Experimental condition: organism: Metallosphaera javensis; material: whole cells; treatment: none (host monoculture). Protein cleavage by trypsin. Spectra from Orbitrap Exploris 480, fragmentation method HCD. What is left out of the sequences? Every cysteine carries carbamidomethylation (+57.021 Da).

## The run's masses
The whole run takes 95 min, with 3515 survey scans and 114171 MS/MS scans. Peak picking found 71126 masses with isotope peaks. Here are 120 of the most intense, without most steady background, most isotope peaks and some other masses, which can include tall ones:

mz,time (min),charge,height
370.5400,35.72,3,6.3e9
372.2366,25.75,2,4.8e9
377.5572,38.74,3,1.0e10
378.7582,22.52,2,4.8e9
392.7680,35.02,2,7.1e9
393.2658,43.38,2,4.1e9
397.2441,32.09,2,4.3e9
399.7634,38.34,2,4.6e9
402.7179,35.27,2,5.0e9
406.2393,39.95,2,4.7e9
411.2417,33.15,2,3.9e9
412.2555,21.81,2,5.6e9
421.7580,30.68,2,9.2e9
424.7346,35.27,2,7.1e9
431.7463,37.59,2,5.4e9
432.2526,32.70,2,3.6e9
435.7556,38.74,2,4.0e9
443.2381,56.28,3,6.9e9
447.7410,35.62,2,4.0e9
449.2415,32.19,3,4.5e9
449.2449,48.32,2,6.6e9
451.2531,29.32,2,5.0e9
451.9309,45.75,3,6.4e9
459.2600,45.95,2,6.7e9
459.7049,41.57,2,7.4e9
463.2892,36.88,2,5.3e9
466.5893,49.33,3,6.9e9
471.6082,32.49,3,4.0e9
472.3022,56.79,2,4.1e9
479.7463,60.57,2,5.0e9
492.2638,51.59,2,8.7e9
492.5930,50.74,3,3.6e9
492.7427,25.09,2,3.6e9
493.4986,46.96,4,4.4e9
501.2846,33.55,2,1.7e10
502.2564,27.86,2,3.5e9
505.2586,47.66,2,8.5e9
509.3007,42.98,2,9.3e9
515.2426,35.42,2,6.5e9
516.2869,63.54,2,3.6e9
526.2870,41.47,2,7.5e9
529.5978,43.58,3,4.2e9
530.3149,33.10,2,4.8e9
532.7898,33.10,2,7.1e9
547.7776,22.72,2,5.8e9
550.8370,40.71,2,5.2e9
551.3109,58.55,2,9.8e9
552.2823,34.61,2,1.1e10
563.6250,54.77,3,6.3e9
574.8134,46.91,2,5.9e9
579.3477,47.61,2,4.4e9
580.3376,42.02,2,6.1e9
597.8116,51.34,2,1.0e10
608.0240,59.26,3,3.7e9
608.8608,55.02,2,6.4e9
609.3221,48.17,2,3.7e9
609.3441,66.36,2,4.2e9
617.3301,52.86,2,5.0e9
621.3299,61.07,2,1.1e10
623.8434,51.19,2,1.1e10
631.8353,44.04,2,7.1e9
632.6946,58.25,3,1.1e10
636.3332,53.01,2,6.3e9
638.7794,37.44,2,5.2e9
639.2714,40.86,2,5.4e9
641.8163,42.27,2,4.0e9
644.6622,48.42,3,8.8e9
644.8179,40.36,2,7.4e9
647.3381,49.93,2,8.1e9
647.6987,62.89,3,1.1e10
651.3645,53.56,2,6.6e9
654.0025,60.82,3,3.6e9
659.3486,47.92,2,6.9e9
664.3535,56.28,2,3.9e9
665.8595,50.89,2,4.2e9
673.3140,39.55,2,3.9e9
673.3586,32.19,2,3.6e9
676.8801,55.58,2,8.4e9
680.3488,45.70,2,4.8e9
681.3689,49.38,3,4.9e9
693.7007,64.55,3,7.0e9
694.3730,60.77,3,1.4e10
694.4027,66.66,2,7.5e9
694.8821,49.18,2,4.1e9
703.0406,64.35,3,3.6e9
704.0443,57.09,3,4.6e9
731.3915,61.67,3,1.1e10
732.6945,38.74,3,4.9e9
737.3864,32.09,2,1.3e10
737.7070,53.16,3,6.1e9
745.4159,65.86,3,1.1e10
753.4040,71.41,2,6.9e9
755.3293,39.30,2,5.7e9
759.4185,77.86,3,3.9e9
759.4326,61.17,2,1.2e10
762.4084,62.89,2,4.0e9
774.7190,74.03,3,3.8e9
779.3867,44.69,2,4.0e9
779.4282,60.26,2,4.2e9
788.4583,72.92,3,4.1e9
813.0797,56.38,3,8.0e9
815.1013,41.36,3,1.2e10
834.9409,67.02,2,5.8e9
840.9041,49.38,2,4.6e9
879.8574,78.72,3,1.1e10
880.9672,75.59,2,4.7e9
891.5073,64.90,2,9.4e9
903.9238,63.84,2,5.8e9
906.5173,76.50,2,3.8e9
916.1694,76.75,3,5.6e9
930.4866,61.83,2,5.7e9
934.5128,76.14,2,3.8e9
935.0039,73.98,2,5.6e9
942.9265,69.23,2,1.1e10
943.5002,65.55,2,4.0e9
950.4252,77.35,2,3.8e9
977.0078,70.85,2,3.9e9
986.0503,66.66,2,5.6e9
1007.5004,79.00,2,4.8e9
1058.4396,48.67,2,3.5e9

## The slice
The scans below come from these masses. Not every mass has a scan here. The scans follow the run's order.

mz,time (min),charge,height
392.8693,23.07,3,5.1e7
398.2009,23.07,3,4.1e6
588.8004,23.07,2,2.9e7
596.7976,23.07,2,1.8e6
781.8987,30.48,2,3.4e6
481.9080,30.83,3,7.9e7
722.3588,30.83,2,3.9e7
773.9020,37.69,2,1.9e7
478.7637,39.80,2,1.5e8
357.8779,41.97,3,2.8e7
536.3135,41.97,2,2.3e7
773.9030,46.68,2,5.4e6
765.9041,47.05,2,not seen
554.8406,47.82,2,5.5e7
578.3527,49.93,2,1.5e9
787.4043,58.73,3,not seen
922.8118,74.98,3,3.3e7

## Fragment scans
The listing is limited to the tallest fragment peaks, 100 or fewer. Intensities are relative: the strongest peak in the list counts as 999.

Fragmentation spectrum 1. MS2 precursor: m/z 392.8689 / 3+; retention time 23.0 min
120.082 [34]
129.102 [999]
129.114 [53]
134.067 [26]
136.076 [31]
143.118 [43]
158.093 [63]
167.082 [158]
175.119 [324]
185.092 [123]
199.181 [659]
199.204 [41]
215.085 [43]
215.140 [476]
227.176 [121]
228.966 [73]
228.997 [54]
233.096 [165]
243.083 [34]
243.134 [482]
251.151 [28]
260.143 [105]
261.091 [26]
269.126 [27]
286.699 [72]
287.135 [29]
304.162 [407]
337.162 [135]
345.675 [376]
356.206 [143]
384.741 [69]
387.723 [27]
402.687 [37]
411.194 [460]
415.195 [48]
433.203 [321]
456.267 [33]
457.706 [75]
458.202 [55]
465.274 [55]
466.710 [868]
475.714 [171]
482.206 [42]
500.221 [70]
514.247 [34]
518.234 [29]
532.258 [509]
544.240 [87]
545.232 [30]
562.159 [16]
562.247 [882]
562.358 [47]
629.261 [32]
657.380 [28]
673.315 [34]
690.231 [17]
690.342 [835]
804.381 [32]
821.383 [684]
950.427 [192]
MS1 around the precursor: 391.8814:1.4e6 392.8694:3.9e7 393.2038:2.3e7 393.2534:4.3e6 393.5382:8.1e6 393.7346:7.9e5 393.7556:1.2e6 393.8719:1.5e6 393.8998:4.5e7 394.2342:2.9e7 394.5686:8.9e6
Peaks accounted for: 175.119 = y1 +R | 304.162 = y2 +E | 433.203 = y3 +E | 562.247 = y4 +E | 690.342 = y5 +K | 345.675 = y5++ | 821.383 = y6 +M | 411.194 = y6++ | 950.427 = y7 +E | 475.714 = y7++ | 532.258 = y8++ +L | 227.176 = b2 +IL | 158.093 = y1-NH3 | 287.135 = y2-NH3 | 415.195 = y3-H2O | 544.240 = y4-H2O | 673.315 = y5-NH3 | 337.162 = y5-NH3++ | 466.710 = y7-H2O++ | 199.181 = a2 | 215.140 = int. LE-CO | 233.096 = int. EM-CO | 243.134 = int. LE | 260.143 = int. MK | 261.091 = int. EM | 129.114 = immonium R
Shortlist:
- ILEMKEEER (prob. 99%)

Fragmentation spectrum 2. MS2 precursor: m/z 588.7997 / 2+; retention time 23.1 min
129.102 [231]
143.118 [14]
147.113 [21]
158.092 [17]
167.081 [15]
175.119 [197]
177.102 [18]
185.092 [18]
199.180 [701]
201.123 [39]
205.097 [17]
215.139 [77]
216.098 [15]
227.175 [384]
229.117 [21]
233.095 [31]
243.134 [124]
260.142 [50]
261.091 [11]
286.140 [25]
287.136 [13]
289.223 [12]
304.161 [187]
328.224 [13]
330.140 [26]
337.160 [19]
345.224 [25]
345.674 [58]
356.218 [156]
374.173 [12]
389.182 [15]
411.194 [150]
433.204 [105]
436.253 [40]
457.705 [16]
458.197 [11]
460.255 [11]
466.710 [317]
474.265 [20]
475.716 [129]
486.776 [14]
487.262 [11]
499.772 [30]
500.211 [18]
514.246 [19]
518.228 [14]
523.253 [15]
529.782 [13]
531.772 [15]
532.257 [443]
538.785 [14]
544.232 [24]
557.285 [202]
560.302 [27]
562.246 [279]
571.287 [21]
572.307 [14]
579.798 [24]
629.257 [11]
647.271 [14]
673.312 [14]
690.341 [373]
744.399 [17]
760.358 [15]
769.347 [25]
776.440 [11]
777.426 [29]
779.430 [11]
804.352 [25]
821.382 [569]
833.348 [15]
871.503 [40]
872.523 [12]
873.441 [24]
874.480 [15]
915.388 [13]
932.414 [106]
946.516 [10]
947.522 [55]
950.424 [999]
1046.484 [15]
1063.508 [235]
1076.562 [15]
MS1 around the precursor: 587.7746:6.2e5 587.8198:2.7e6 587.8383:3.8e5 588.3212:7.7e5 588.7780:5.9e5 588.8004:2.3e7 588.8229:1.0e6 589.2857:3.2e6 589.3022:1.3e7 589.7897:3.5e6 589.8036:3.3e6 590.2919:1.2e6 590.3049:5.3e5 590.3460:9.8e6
Same neutral mass as scan 1, at another charge and at about the same time. Shared peaks include scan 1's y4, y5, y5++, y6, y6++, y7, y7++ and y8++.
Peaks accounted for: 175.119 = y1 +R | 304.161 = y2 +E | 433.204 = y3 +E | 562.246 = y4 +E | 690.341 = y5 +K | 345.674 = y5++ | 821.382 = y6 +M | 411.194 = y6++ | 950.424 = y7 +E | 475.716 = y7++ | 1063.508 = y8 +L | 532.257 = y8++ | 227.175 = b2 +IL | 356.218 = b3 +E | 487.262 = b4 +M | 744.399 = b6 +KE | 873.441 = b7 +E | 158.092 = y1-NH3 | 287.136 = y2-NH3 | 544.232 = y4-H2O | 673.312 = y5-NH3 | 337.160 = y5-NH3++ | 804.352 = y6-NH3 | 932.414 = y7-H2O | 466.710 = y7-H2O++ | 1046.484 = y8-NH3 | 523.253 = y8-H2O++ | 199.180 = a2 | 328.224 = a3 | 579.798 = precursor-H2O++ | 215.139 = int. LE-CO | 233.095 = int. EM-CO | 243.134 = int. LE | 260.142 = int. MK | 261.091 = int. EM | 374.173 = int. LEM | 389.182 = int. EMK | 518.228 = int. EMKE
Shortlist:
- ILEMKEEER (prob. 99%)

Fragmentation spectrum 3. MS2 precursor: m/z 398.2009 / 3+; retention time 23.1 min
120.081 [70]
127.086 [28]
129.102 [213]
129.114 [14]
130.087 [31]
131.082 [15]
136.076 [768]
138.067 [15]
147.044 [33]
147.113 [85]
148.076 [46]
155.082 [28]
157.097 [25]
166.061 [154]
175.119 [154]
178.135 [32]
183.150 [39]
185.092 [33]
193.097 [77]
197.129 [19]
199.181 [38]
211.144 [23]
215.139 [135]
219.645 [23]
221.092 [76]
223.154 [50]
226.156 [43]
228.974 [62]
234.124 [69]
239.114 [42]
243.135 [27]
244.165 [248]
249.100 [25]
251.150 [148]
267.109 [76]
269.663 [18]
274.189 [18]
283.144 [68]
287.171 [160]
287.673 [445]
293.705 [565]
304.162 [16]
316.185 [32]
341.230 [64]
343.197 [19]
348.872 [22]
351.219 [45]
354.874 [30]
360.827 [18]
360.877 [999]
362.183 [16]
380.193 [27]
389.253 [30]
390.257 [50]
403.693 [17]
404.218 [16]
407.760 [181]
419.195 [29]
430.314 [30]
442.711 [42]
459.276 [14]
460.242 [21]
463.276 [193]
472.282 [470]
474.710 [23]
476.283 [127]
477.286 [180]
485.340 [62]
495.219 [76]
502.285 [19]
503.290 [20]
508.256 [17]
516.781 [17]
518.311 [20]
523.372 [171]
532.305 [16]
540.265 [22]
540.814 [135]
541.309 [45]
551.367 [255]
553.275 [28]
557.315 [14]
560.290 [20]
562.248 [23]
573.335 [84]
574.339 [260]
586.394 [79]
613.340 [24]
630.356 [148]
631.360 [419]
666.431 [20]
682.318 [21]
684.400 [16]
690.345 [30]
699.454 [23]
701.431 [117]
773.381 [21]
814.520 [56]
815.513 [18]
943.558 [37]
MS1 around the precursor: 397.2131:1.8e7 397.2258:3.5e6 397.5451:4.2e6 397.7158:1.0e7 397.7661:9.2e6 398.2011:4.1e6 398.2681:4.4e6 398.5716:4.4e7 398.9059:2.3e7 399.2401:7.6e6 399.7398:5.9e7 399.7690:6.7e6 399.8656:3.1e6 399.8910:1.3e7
Against scan 1, this peptide measures about 16.00 Da heavier. Shared peaks include scan 1's y1, y2, y4 and y5. Shifted by that mass, divided by the ion's charge: that scan's y6++ to 419.195, y8++ to 540.265.
Peaks accounted for: 175.119 = y1 +R | 304.162 = y2 +E | 562.248 = y4 +EE | 690.345 = y5 +K | 419.195 = y6++ +M[Oxidation] | 540.265 = y8++ +LE | 631.360 = b5 | 773.381 = y6-CH4SO | 474.710 = y7-H2O++ | 508.256 = y8-CH4SO++ | 613.340 = b5-H2O | 199.181 = a2 | 129.114 = immonium R
Shortlist:
- ILEM[Oxidation]KEEER (prob. 90%)

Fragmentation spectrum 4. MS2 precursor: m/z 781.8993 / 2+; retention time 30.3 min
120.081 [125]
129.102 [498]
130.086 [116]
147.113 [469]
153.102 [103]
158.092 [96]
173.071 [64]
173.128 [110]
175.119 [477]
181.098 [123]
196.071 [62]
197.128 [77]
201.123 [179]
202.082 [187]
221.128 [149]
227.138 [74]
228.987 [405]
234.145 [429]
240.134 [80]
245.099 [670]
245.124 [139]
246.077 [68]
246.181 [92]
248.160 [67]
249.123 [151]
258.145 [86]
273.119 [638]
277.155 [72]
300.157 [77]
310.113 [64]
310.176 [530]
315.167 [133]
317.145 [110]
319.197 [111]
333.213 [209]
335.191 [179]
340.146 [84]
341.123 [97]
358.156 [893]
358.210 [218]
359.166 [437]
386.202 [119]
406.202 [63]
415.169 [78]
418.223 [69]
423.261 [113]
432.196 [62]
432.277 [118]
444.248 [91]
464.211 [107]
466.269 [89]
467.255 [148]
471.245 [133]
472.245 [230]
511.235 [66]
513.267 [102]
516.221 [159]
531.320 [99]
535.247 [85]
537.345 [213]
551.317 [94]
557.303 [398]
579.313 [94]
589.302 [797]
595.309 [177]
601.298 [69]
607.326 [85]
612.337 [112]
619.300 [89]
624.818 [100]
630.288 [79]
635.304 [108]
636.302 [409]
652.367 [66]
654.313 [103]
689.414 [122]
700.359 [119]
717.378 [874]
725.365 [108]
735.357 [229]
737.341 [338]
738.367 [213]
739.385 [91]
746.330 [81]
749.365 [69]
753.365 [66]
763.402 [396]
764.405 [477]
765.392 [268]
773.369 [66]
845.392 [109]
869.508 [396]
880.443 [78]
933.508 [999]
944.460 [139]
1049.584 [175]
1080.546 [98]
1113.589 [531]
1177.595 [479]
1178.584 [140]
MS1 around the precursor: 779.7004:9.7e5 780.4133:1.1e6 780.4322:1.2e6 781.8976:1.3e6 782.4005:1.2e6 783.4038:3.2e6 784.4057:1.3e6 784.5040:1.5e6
Peaks accounted for: 147.113 = y1 +K | 234.145 = y2 +S | 333.213 = y3 +V | 432.277 = y4 +V | 689.414 = y7 +GTV | 933.508 = y9 +PM[Oxidation] | 467.255 = y9++ | 1080.546 = y10 +M[Oxidation] | 1177.595 = y11 +P | 589.302 = y11++ | 624.818 = y12++ +A | 725.365 = y15++ +SGG | 201.123 = b2 +IS | 258.145 = b3 +G | 315.167 = b4 +G | 386.202 = b5 +A | 630.288 = b7 +PM[Oxidation] | 129.102 = y1-H2O | 130.086 = y1-NH3 | 869.508 = y9-CH4SO | 1113.589 = y11-CH4SO | 557.303 = y11-CH4SO++ | 240.134 = b3-H2O | 173.128 = a2 | 358.210 = a5 | 202.082 = int. SGG | 273.119 = int. SGGA | 601.298 = int. PM[Oxidation]GTVV
Shortlist:
- ISGGAPM[Oxidation]PM[Oxidation]GTVVVSK (prob. 99%)

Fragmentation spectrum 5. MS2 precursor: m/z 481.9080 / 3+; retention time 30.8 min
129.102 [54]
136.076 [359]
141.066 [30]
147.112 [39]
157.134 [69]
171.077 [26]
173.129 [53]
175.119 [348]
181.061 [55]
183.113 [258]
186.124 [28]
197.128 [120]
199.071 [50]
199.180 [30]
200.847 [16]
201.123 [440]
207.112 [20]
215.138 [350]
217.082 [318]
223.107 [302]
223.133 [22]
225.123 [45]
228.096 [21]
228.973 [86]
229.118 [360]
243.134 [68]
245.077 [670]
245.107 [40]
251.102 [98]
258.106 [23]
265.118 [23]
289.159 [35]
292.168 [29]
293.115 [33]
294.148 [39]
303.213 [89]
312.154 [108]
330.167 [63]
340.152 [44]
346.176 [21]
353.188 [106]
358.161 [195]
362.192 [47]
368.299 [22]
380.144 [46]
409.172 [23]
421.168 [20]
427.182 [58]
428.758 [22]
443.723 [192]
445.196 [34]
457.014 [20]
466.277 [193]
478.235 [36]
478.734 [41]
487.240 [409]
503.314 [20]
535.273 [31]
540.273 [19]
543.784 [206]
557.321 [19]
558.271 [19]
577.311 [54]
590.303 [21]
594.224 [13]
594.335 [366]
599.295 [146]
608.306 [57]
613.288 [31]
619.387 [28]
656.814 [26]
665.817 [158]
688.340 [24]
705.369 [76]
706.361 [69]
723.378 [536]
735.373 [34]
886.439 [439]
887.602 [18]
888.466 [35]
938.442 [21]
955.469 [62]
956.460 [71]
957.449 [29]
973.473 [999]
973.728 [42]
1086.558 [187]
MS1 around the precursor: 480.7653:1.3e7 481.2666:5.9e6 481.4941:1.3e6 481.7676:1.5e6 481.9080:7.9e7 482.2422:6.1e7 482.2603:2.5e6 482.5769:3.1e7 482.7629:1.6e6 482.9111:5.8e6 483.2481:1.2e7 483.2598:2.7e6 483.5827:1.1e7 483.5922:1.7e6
Peaks accounted for: 175.119 = y1 +R | 303.213 = y2 +K | 466.277 = y3 +Y | 594.335 = y4 +Q | 723.378 = y5 +E | 362.192 = y5++ | 886.439 = y6 +Y | 443.723 = y6++ | 973.473 = y7 +S | 487.240 = y7++ | 1086.558 = y8 +L | 543.784 = y8++ | 608.306 = y9++ +E | 665.817 = y10++ +D | 229.118 = b2 +LD | 358.161 = b3 +E | 558.271 = b5 +LS | 577.311 = y4-NH3 | 289.159 = y4-NH3++ | 705.369 = y5-H2O | 353.188 = y5-H2O++ | 955.469 = y7-H2O | 478.235 = y7-H2O++ | 535.273 = y8-NH3++ | 599.295 = y9-H2O++ | 656.814 = y10-H2O++ | 340.152 = b3-H2O | 201.123 = a2 | 330.167 = a3 | 215.138 = int. EL-CO | 217.082 = int. DE-CO | 223.107 = int. SY-CO | 225.123 = int. EL-H2O | 243.134 = int. EL | 245.077 = int. DE | 251.102 = int. SY | 258.106 = int. EQ | 265.118 = int. YE-CO | 292.168 = int. YK | 293.115 = int. YE | 380.144 = int. SYE | 421.168 = int. YEQ | 445.196 = int. DELS | 136.076 = immonium Y | 478.734 = y7-H2O++ iso1
Shortlist:
- LDELSYEQYKR (prob. 99%)

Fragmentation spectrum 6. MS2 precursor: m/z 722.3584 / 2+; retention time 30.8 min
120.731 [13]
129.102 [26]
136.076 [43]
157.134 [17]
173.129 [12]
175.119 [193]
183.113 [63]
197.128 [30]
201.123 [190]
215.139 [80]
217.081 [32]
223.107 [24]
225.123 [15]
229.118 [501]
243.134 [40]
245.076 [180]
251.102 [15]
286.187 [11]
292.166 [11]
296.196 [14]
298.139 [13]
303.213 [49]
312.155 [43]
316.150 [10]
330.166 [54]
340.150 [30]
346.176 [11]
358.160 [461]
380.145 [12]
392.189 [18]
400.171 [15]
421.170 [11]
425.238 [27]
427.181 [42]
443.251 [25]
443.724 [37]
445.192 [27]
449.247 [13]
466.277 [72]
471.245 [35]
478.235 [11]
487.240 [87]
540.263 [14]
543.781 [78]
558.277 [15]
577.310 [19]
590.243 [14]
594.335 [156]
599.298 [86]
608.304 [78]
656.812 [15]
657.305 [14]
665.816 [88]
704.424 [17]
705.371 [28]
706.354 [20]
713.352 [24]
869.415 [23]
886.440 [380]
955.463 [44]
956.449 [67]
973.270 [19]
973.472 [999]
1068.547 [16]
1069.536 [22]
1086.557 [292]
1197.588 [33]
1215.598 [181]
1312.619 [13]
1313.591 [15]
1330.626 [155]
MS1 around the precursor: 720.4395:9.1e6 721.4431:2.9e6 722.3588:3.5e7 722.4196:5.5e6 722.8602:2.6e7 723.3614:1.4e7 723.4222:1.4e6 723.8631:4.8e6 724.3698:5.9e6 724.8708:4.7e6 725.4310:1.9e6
The same neutral mass as scan 5, in a different charge state and at about the same time. Shared peaks include that scan's y6, y6++, y7, y7++, y8, y8++, y9++ and y10++.
Peaks accounted for: 175.119 = y1 +R | 303.213 = y2 +K | 466.277 = y3 +Y | 594.335 = y4 +Q | 886.440 = y6 +YE | 443.724 = y6++ | 973.472 = y7 +S | 487.240 = y7++ | 1086.557 = y8 +L | 543.781 = y8++ | 1215.598 = y9 +E | 608.304 = y9++ | 1330.626 = y10 +D | 665.816 = y10++ | 229.118 = b2 +LD | 358.160 = b3 +E | 471.245 = b4 +L | 558.277 = b5 +S | 286.187 = y2-NH3 | 449.247 = y3-NH3 | 577.310 = y4-NH3 | 705.371 = y5-H2O | 706.354 = y5-NH3 | 869.415 = y6-NH3 | 955.463 = y7-H2O | 956.449 = y7-NH3 | 478.235 = y7-H2O++ | 1068.547 = y8-H2O | 1069.536 = y8-NH3 | 1197.588 = y9-H2O | 599.298 = y9-H2O++ | 1312.619 = y10-H2O | 1313.591 = y10-NH3 | 656.812 = y10-H2O++ | 657.305 = y10-NH3++ | 340.150 = b3-H2O | 540.263 = b5-H2O | 201.123 = a2 | 330.166 = a3 | 443.251 = a4 | 713.352 = precursor-H2O++ | 215.139 = int. EL-CO | 217.081 = int. DE-CO | 223.107 = int. SY-CO | 225.123 = int. EL-H2O | 243.134 = int. EL | 245.076 = int. DE | 251.102 = int. SY | 292.166 = int. YK | 380.145 = int. SYE | 421.170 = int. YEQ | 445.192 = int. DELS | 136.076 = immonium Y
Shortlist:
- LDELSYEQYKR (prob. 99%)

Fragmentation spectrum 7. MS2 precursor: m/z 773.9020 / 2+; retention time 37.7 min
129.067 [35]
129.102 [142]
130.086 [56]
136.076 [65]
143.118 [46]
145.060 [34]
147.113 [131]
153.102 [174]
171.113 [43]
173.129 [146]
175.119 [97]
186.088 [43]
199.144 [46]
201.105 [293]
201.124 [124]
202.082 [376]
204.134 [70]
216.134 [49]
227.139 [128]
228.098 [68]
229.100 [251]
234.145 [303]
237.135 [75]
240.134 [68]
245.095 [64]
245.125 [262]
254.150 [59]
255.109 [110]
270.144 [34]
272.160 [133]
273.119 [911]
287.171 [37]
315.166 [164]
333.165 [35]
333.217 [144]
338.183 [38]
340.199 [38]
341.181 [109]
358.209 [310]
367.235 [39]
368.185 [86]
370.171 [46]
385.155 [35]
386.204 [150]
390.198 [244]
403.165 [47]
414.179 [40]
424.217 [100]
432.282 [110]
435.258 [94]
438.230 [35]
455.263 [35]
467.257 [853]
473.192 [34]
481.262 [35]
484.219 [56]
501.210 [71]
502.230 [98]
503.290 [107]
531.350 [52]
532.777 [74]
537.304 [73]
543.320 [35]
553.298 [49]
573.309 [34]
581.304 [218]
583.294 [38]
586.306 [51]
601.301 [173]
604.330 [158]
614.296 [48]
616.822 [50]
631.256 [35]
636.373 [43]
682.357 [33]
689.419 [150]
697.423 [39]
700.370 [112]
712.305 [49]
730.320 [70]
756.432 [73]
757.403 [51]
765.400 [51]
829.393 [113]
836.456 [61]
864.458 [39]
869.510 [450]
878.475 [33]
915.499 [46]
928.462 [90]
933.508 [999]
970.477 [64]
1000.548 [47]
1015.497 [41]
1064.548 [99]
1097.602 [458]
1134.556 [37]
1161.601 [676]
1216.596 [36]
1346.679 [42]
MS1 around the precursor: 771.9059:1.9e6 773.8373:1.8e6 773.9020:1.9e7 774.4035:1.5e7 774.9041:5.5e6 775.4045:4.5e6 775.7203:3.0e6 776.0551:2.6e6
Relative to scan 4, the neutral mass is about 15.99 Da lighter. Recurring here: that scan's b5, y1, y2, y3, y4, y7, y9 and y9++. Shifted by that mass, divided by the ion's charge: scan 4's b7 to 614.296, y10 to 1064.548, y11 to 1161.601, y11++ to 581.304, y12++ to 616.822.
Peaks accounted for: 147.113 = y1 +K | 234.145 = y2 +S | 333.217 = y3 +V | 432.282 = y4 +V | 531.350 = y5 +V | 689.419 = y7 +GT | 836.456 = y8 +M[Oxidation] | 933.508 = y9 +P | 467.257 = y9++ | 1064.548 = y10 +M | 532.777 = y10++ | 1161.601 = y11 +P | 581.304 = y11++ | 616.822 = y12++ +A | 1346.679 = y14 +GG | 201.124 = b2 +IS | 315.166 = b4 +GG | 386.204 = b5 +A | 614.296 = b7 +PM | 129.102 = y1-H2O | 130.086 = y1-NH3 | 216.134 = y2-H2O | 869.510 = y9-CH4SO | 915.499 = y9-H2O | 435.258 = y9-CH4SO++ | 1000.548 = y10-CH4SO | 1097.602 = y11-CH4SO | 240.134 = b3-H2O | 173.129 = a2 | 287.171 = a4 | 358.209 = a5 | 186.088 = int. GGA | 202.082 = int. SGG | 273.119 = int. SGGA | 403.165 = int. PM[Oxidation]GT | 473.192 = int. PMPM[Oxidation] | 502.230 = int. PM[Oxidation]GTV | 601.301 = int. PM[Oxidation]GTVV | 631.256 = int. PMPM[Oxidation]GT
Shortlist:
- ISGGAPMPM[Oxidation]GTVVVSK (prob. 99%)

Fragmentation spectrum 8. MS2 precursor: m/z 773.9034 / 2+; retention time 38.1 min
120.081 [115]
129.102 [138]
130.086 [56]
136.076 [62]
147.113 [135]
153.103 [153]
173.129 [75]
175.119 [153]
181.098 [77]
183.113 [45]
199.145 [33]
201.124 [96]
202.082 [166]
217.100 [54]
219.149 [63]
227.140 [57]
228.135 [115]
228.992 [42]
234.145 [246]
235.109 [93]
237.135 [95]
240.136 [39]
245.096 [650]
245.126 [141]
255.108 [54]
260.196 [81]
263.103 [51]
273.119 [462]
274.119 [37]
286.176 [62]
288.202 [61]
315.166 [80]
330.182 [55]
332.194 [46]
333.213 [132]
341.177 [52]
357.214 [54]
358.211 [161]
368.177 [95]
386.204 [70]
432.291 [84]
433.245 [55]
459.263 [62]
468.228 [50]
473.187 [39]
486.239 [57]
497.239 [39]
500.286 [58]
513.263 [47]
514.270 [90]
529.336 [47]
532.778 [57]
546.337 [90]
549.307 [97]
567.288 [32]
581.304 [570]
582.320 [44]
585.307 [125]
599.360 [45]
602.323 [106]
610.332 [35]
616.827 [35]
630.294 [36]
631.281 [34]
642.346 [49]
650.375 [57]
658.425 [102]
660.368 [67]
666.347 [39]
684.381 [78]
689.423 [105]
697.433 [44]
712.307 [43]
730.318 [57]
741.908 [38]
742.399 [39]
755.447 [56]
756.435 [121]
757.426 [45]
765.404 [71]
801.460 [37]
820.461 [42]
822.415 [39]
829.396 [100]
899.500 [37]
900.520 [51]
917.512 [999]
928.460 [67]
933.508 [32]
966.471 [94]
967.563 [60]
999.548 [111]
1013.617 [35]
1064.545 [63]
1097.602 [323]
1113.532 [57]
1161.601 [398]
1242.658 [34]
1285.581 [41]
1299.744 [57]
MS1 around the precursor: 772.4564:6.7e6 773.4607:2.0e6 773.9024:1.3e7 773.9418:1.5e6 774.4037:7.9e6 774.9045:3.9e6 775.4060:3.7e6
The same precursor as scan 7 and at about the same time. A modification may sit on another residue here, which would move the fragments between the two sites. Shared peaks include scan 7's y2, y3, y7, y10, y10++, y11, y11++ and y12++.
Peaks accounted for: 147.113 = y1 +K | 234.145 = y2 +S | 333.213 = y3 +V | 689.423 = y7 | 820.461 = y8 +M | 917.512 = y9 +P | 459.263 = y9++ | 1064.545 = y10 +M[Oxidation] | 532.778 = y10++ | 1161.601 = y11 +P | 581.304 = y11++ | 616.827 = y12++ +A | 201.124 = b2 +IS | 315.166 = b4 +GG | 386.204 = b5 +A | 630.294 = b7 +PM[Oxidation] | 129.102 = y1-H2O | 130.086 = y1-NH3 | 899.500 = y9-H2O | 1097.602 = y11-CH4SO | 549.307 = y11-CH4SO++ | 183.113 = b2-H2O | 240.136 = b3-H2O | 173.129 = a2 | 358.211 = a5 | 741.908 = precursor-CH4SO++ | 202.082 = int. SGG | 273.119 = int. SGGA | 286.176 = int. VVS | 357.214 = int. GTVV | 473.187 = int. PM[Oxidation]PM | 486.239 = int. PMGTV | 585.307 = int. PMGTVV
Shortlist:
- ISGGAPM[Oxidation]PMGTVVVSK (prob. 99%)

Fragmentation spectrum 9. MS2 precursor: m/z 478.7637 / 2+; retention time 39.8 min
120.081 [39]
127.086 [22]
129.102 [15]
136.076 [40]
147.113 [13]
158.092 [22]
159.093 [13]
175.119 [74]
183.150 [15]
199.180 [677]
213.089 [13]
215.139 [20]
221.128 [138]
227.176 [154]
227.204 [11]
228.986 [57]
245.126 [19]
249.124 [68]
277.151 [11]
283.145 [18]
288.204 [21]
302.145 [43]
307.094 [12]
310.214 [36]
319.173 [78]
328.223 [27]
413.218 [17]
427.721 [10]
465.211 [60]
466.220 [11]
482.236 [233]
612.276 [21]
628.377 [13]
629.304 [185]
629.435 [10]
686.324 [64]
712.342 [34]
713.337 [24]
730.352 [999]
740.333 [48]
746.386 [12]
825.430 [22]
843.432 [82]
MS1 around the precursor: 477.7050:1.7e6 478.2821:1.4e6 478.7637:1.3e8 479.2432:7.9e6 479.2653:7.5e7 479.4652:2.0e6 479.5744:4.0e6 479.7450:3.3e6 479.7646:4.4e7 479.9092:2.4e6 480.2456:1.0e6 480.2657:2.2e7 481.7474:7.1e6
Peaks accounted for: 175.119 = y1 +R | 319.173 = y3 +GS | 482.236 = y4 +Y | 629.304 = y5 +F | 730.352 = y6 +T | 843.432 = y7 +I | 227.176 = b2 +LI | 328.223 = b3 +T | 158.092 = y1-NH3 | 245.126 = y2-NH3 | 302.145 = y3-NH3 | 465.211 = y4-NH3 | 612.276 = y5-NH3 | 712.342 = y6-H2O | 825.430 = y7-H2O | 413.218 = y7-H2O++ | 310.214 = b3-H2O | 199.180 = a2 | 215.139 = int. IT | 221.128 = int. TF-CO | 249.124 = int. TF | 120.081 = immonium F | 136.076 = immonium Y
Shortlist:
- LITFYGSR (prob. 99%)

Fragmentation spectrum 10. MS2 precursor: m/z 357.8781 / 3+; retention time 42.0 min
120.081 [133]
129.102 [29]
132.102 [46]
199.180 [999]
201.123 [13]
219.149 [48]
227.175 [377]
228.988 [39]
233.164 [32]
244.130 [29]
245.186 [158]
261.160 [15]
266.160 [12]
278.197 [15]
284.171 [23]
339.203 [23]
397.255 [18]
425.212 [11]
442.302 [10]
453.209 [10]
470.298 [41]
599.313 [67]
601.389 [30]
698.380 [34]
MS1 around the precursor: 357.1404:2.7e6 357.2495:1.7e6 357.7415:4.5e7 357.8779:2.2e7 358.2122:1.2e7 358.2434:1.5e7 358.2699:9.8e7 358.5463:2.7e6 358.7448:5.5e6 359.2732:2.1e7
Peaks accounted for: 284.171 = y2 +HK | 397.255 = y3 +I | 599.313 = y5 +SD | 698.380 = y6 +V | 261.160 = b2 +FL | 129.102 = y1-H2O | 266.160 = y2-H2O | 233.164 = a2 | 120.081 = immonium F
Shortlist:
- FLLVSDIHK (prob. 90%)

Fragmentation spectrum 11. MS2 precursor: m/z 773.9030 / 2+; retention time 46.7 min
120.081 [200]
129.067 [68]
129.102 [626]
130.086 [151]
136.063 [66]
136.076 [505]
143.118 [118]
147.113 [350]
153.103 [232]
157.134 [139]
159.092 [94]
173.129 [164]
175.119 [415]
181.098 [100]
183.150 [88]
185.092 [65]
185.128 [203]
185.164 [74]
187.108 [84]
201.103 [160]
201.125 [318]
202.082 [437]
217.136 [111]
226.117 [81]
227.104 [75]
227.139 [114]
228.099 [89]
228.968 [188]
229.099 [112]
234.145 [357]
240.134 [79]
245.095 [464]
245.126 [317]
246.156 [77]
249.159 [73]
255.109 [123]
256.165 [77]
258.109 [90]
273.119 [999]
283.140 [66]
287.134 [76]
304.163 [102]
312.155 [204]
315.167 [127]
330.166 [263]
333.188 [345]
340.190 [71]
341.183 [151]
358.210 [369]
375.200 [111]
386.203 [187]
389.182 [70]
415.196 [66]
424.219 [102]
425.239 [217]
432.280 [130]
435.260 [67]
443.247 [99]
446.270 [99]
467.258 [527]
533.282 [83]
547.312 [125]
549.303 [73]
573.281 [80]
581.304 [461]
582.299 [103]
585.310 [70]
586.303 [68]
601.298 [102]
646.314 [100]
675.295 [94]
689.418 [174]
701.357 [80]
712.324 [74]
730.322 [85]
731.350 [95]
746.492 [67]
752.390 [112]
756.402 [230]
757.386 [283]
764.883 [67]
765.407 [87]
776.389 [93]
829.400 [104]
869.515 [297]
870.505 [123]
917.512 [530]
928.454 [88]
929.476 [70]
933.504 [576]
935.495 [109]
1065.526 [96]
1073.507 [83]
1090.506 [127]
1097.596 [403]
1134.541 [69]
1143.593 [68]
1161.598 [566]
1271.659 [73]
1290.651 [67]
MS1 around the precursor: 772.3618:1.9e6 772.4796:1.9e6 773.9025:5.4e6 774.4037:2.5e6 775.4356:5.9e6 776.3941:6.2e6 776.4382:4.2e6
The same precursor as scan 8, but 9 min later. A modification may sit on another residue here, which would move the fragments between the two sites. Shared peaks include that scan's b2, b4, b5, y1, y2, y7, y11 and y11++.
Peaks accounted for: 147.113 = y1 +K | 234.145 = y2 +S | 432.280 = y4 +VV | 689.418 = y7 +GTV | 933.504 = y9 +PM[Oxidation] | 467.258 = y9++ | 1161.598 = y11 +PM | 581.304 = y11++ | 201.125 = b2 +IS | 315.167 = b4 +GG | 386.203 = b5 +A | 129.102 = y1-H2O | 130.086 = y1-NH3 | 869.515 = y9-CH4SO | 435.260 = y9-CH4SO++ | 1097.596 = y11-CH4SO | 1143.593 = y11-H2O | 549.303 = y11-CH4SO++ | 1271.659 = y13-H2O | 240.134 = b3-H2O | 173.129 = a2 | 358.210 = a5 | 202.082 = int. SGG | 226.117 = int. GAP | 273.119 = int. SGGA | 283.140 = int. GGAP | 601.298 = int. PM[Oxidation]GTVV
Shortlist:
- ISGGAPMPM[Oxidation]GTVVVSK (prob. 80%)
- ISGGAPM[Oxidation]PMGTVVVSK (prob. 15%)

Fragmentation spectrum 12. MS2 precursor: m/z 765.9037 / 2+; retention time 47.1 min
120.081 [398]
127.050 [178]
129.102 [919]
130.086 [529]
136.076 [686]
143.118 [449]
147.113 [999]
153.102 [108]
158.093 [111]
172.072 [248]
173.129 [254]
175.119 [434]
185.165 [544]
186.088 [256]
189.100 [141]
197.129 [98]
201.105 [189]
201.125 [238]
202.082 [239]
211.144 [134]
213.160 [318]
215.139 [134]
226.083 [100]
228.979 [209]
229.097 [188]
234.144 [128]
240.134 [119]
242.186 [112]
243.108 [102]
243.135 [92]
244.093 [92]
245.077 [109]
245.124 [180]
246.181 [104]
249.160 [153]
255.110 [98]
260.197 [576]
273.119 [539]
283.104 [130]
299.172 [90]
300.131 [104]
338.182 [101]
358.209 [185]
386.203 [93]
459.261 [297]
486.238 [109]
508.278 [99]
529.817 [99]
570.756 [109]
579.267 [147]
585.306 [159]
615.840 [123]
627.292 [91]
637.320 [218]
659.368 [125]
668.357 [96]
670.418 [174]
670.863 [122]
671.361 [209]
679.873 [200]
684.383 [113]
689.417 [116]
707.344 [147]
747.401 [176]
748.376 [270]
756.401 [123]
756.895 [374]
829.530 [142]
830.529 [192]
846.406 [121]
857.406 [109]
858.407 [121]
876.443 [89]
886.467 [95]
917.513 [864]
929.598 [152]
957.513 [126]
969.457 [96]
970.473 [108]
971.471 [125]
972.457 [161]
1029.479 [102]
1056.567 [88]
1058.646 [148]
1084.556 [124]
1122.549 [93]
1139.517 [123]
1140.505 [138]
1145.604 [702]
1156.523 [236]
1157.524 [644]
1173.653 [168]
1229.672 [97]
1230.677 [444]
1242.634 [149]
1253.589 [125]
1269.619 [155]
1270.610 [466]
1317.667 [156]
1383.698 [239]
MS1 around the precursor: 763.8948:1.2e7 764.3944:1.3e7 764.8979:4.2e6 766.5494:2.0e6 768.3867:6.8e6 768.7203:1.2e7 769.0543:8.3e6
Compared with scan 7, this peptide measures about 16.00 Da lighter. Shared peaks include scan 7's b2, b5, y1, y2 and y7. Moved by the same mass, divided by the ion's charge: that scan's y9 to 917.513, y9++ to 459.261, y11 to 1145.604.
Peaks accounted for: 147.113 = y1 +K | 234.144 = y2 +S | 689.417 = y7 | 917.513 = y9 +PM | 459.261 = y9++ | 1145.604 = y11 +PM | 201.125 = b2 +IS | 386.203 = b5 +GGA | 129.102 = y1-H2O | 130.086 = y1-NH3 | 240.134 = b3-H2O | 173.129 = a2 | 358.209 = a5 | 756.895 = precursor-H2O++ | 186.088 = int. GGA | 202.082 = int. SGG | 273.119 = int. SGGA | 486.238 = int. PMGTV | 585.306 = int. PMGTVV
Shortlist:
- ISGGAPMPMGTVVVSK (prob. 90%)

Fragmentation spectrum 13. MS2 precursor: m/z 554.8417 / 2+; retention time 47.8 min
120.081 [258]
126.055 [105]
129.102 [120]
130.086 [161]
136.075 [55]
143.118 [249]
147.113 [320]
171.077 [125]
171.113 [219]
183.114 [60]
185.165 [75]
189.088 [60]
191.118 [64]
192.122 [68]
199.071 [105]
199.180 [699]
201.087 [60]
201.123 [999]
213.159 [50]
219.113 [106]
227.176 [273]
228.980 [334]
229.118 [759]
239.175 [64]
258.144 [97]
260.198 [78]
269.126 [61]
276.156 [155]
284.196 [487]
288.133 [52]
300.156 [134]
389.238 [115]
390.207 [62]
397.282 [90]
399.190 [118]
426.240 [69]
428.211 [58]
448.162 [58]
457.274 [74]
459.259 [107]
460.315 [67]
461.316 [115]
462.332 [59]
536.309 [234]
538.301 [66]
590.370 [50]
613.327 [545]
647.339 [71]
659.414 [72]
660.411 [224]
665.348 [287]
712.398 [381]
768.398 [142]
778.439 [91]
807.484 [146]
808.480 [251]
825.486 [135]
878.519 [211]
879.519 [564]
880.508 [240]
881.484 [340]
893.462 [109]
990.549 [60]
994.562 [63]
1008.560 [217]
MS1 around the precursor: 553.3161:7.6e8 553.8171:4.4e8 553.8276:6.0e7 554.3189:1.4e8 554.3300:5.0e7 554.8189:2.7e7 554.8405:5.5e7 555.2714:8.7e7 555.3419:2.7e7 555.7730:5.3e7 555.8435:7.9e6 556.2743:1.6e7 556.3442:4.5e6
Peaks accounted for: 147.113 = y1 +K | 459.259 = y5 | 613.327 = y7 +GP | 712.398 = y8 +V | 825.486 = y9 +L | 171.113 = b2 +GI | 284.196 = b3 +L | 397.282 = b4 +L | 129.102 = y1-H2O | 130.086 = y1-NH3 | 538.301 = y6-H2O | 807.484 = y9-H2O | 143.118 = a2
Shortlist:
- GILLVGPPGTGK (prob. 85%)

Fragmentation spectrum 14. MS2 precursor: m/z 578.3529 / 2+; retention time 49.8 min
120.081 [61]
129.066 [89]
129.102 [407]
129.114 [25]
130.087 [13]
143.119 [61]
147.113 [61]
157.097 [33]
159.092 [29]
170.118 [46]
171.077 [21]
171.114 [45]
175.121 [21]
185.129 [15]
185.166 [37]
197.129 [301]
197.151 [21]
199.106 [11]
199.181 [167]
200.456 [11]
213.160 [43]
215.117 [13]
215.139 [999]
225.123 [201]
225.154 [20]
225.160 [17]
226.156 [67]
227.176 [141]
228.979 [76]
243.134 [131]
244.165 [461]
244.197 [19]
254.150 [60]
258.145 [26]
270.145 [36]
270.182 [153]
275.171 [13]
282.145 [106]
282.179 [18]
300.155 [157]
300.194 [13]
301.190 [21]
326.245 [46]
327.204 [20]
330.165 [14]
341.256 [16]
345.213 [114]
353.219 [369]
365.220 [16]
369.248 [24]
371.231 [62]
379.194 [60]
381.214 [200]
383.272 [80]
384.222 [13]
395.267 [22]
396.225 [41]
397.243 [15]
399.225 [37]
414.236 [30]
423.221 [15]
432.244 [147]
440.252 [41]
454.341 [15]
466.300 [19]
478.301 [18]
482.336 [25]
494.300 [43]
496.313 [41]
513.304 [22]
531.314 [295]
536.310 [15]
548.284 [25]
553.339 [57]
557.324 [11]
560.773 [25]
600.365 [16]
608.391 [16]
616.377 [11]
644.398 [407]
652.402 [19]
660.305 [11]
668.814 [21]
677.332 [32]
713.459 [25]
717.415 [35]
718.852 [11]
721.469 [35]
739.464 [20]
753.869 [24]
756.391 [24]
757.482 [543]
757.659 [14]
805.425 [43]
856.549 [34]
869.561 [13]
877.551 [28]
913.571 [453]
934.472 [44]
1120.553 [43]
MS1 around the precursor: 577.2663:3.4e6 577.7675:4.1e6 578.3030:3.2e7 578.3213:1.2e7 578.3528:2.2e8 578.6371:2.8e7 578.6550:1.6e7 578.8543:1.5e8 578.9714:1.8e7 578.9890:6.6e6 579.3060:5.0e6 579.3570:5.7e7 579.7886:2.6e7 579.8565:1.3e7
Peaks accounted for: 147.113 = y1 +K | 244.165 = y2 +P | 345.213 = y3 +T | 432.244 = y4 +S | 531.314 = y5 +V | 644.398 = y6 +I | 757.482 = y7 +I | 856.549 = y8 +V | 913.571 = y9 +G | 243.134 = b2 +EI | 300.155 = b3 +G | 399.225 = b4 +V | 129.102 = y1-H2O | 130.087 = y1-NH3 | 226.156 = y2-H2O | 327.204 = y3-H2O | 414.236 = y4-H2O | 513.304 = y5-H2O | 739.464 = y7-H2O | 225.123 = b2-H2O | 282.145 = b3-H2O | 381.214 = b4-H2O | 494.300 = b5-H2O | 215.139 = a2 | 371.231 = a4 | 143.119 = int. IG-CO | 157.097 = int. GV | 171.114 = int. IG | 185.166 = int. VI-CO | 199.106 = int. TP | 199.181 = int. II-CO | 213.160 = int. VI | 227.176 = int. II | 270.182 = int. IGV | 282.179 = int. IVS-H2O | 300.194 = int. IVS | 326.245 = int. VII
Shortlist:
- EIGVIIVSTPK (prob. 99%)

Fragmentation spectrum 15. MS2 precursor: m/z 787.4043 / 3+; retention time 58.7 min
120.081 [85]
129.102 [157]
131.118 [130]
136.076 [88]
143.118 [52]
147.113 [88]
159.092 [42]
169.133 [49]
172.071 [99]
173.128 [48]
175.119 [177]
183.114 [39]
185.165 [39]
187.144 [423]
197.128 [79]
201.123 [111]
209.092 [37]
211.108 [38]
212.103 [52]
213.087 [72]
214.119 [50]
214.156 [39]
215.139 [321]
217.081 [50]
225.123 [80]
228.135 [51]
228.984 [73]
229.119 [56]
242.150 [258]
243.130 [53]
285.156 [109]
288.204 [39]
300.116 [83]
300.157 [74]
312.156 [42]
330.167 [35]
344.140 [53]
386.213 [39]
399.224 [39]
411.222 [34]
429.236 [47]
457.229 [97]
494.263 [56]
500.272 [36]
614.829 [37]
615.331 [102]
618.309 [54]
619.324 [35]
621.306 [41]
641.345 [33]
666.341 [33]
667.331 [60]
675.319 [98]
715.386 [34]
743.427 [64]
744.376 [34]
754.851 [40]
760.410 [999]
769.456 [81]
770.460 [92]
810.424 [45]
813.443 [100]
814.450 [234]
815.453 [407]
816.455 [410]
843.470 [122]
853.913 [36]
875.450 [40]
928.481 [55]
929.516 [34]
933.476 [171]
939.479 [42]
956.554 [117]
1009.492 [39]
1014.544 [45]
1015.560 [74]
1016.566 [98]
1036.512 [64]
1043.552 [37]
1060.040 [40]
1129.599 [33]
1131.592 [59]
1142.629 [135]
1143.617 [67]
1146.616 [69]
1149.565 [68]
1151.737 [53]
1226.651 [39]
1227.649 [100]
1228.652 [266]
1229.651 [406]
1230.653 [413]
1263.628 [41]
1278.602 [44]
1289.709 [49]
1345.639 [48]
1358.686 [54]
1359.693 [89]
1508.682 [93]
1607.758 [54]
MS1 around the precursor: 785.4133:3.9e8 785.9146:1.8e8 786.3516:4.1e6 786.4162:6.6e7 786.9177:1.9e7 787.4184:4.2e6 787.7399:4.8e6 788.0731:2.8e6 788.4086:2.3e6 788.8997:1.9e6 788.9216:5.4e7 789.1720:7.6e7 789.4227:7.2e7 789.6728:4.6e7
Peaks accounted for: 147.113 = y1 +K | 621.306 = y5 | 933.476 = y8 +PSK | 1149.565 = y10 +TD | 1278.602 = y11 +E | 1508.682 = y13 +TE | 754.851 = y13++ | 1607.758 = y14 +V | 853.913 = y15++ +V | 1060.040 = y19++ | 242.150 = b2 +IQ | 129.102 = y1-H2O | 225.123 = b2-NH3 | 214.156 = a2 | 159.092 = immonium W
Shortlist:
- IQIEGLVVTEETDPSKWNSSK (prob. 90%)

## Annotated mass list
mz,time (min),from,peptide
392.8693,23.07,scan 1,ILEMKEEER
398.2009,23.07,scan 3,ILEM[Oxidation]KEEER
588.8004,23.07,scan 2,ILEMKEEER
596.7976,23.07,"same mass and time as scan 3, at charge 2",ILEM[Oxidation]KEEER
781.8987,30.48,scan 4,ISGGAPM[Oxidation]PM[Oxidation]GTVVVSK
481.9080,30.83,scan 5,LDELSYEQYKR
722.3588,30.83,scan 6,LDELSYEQYKR
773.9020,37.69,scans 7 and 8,ISGGAPMPM[Oxidation]GTVVVSK
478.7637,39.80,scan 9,LITFYGSR
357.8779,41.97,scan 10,FLLVSDIHK
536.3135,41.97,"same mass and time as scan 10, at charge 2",FLLVSDIHK
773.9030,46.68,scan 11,ISGGAPMPM[Oxidation]GTVVVSK (site uncertain)
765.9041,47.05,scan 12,ISGGAPMPMGTVVVSK
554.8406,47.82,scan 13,GILLVGPPGTGK
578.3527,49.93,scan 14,EIGVIIVSTPK
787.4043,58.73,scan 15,IQIEGLVVTEETDPSKWNSSK
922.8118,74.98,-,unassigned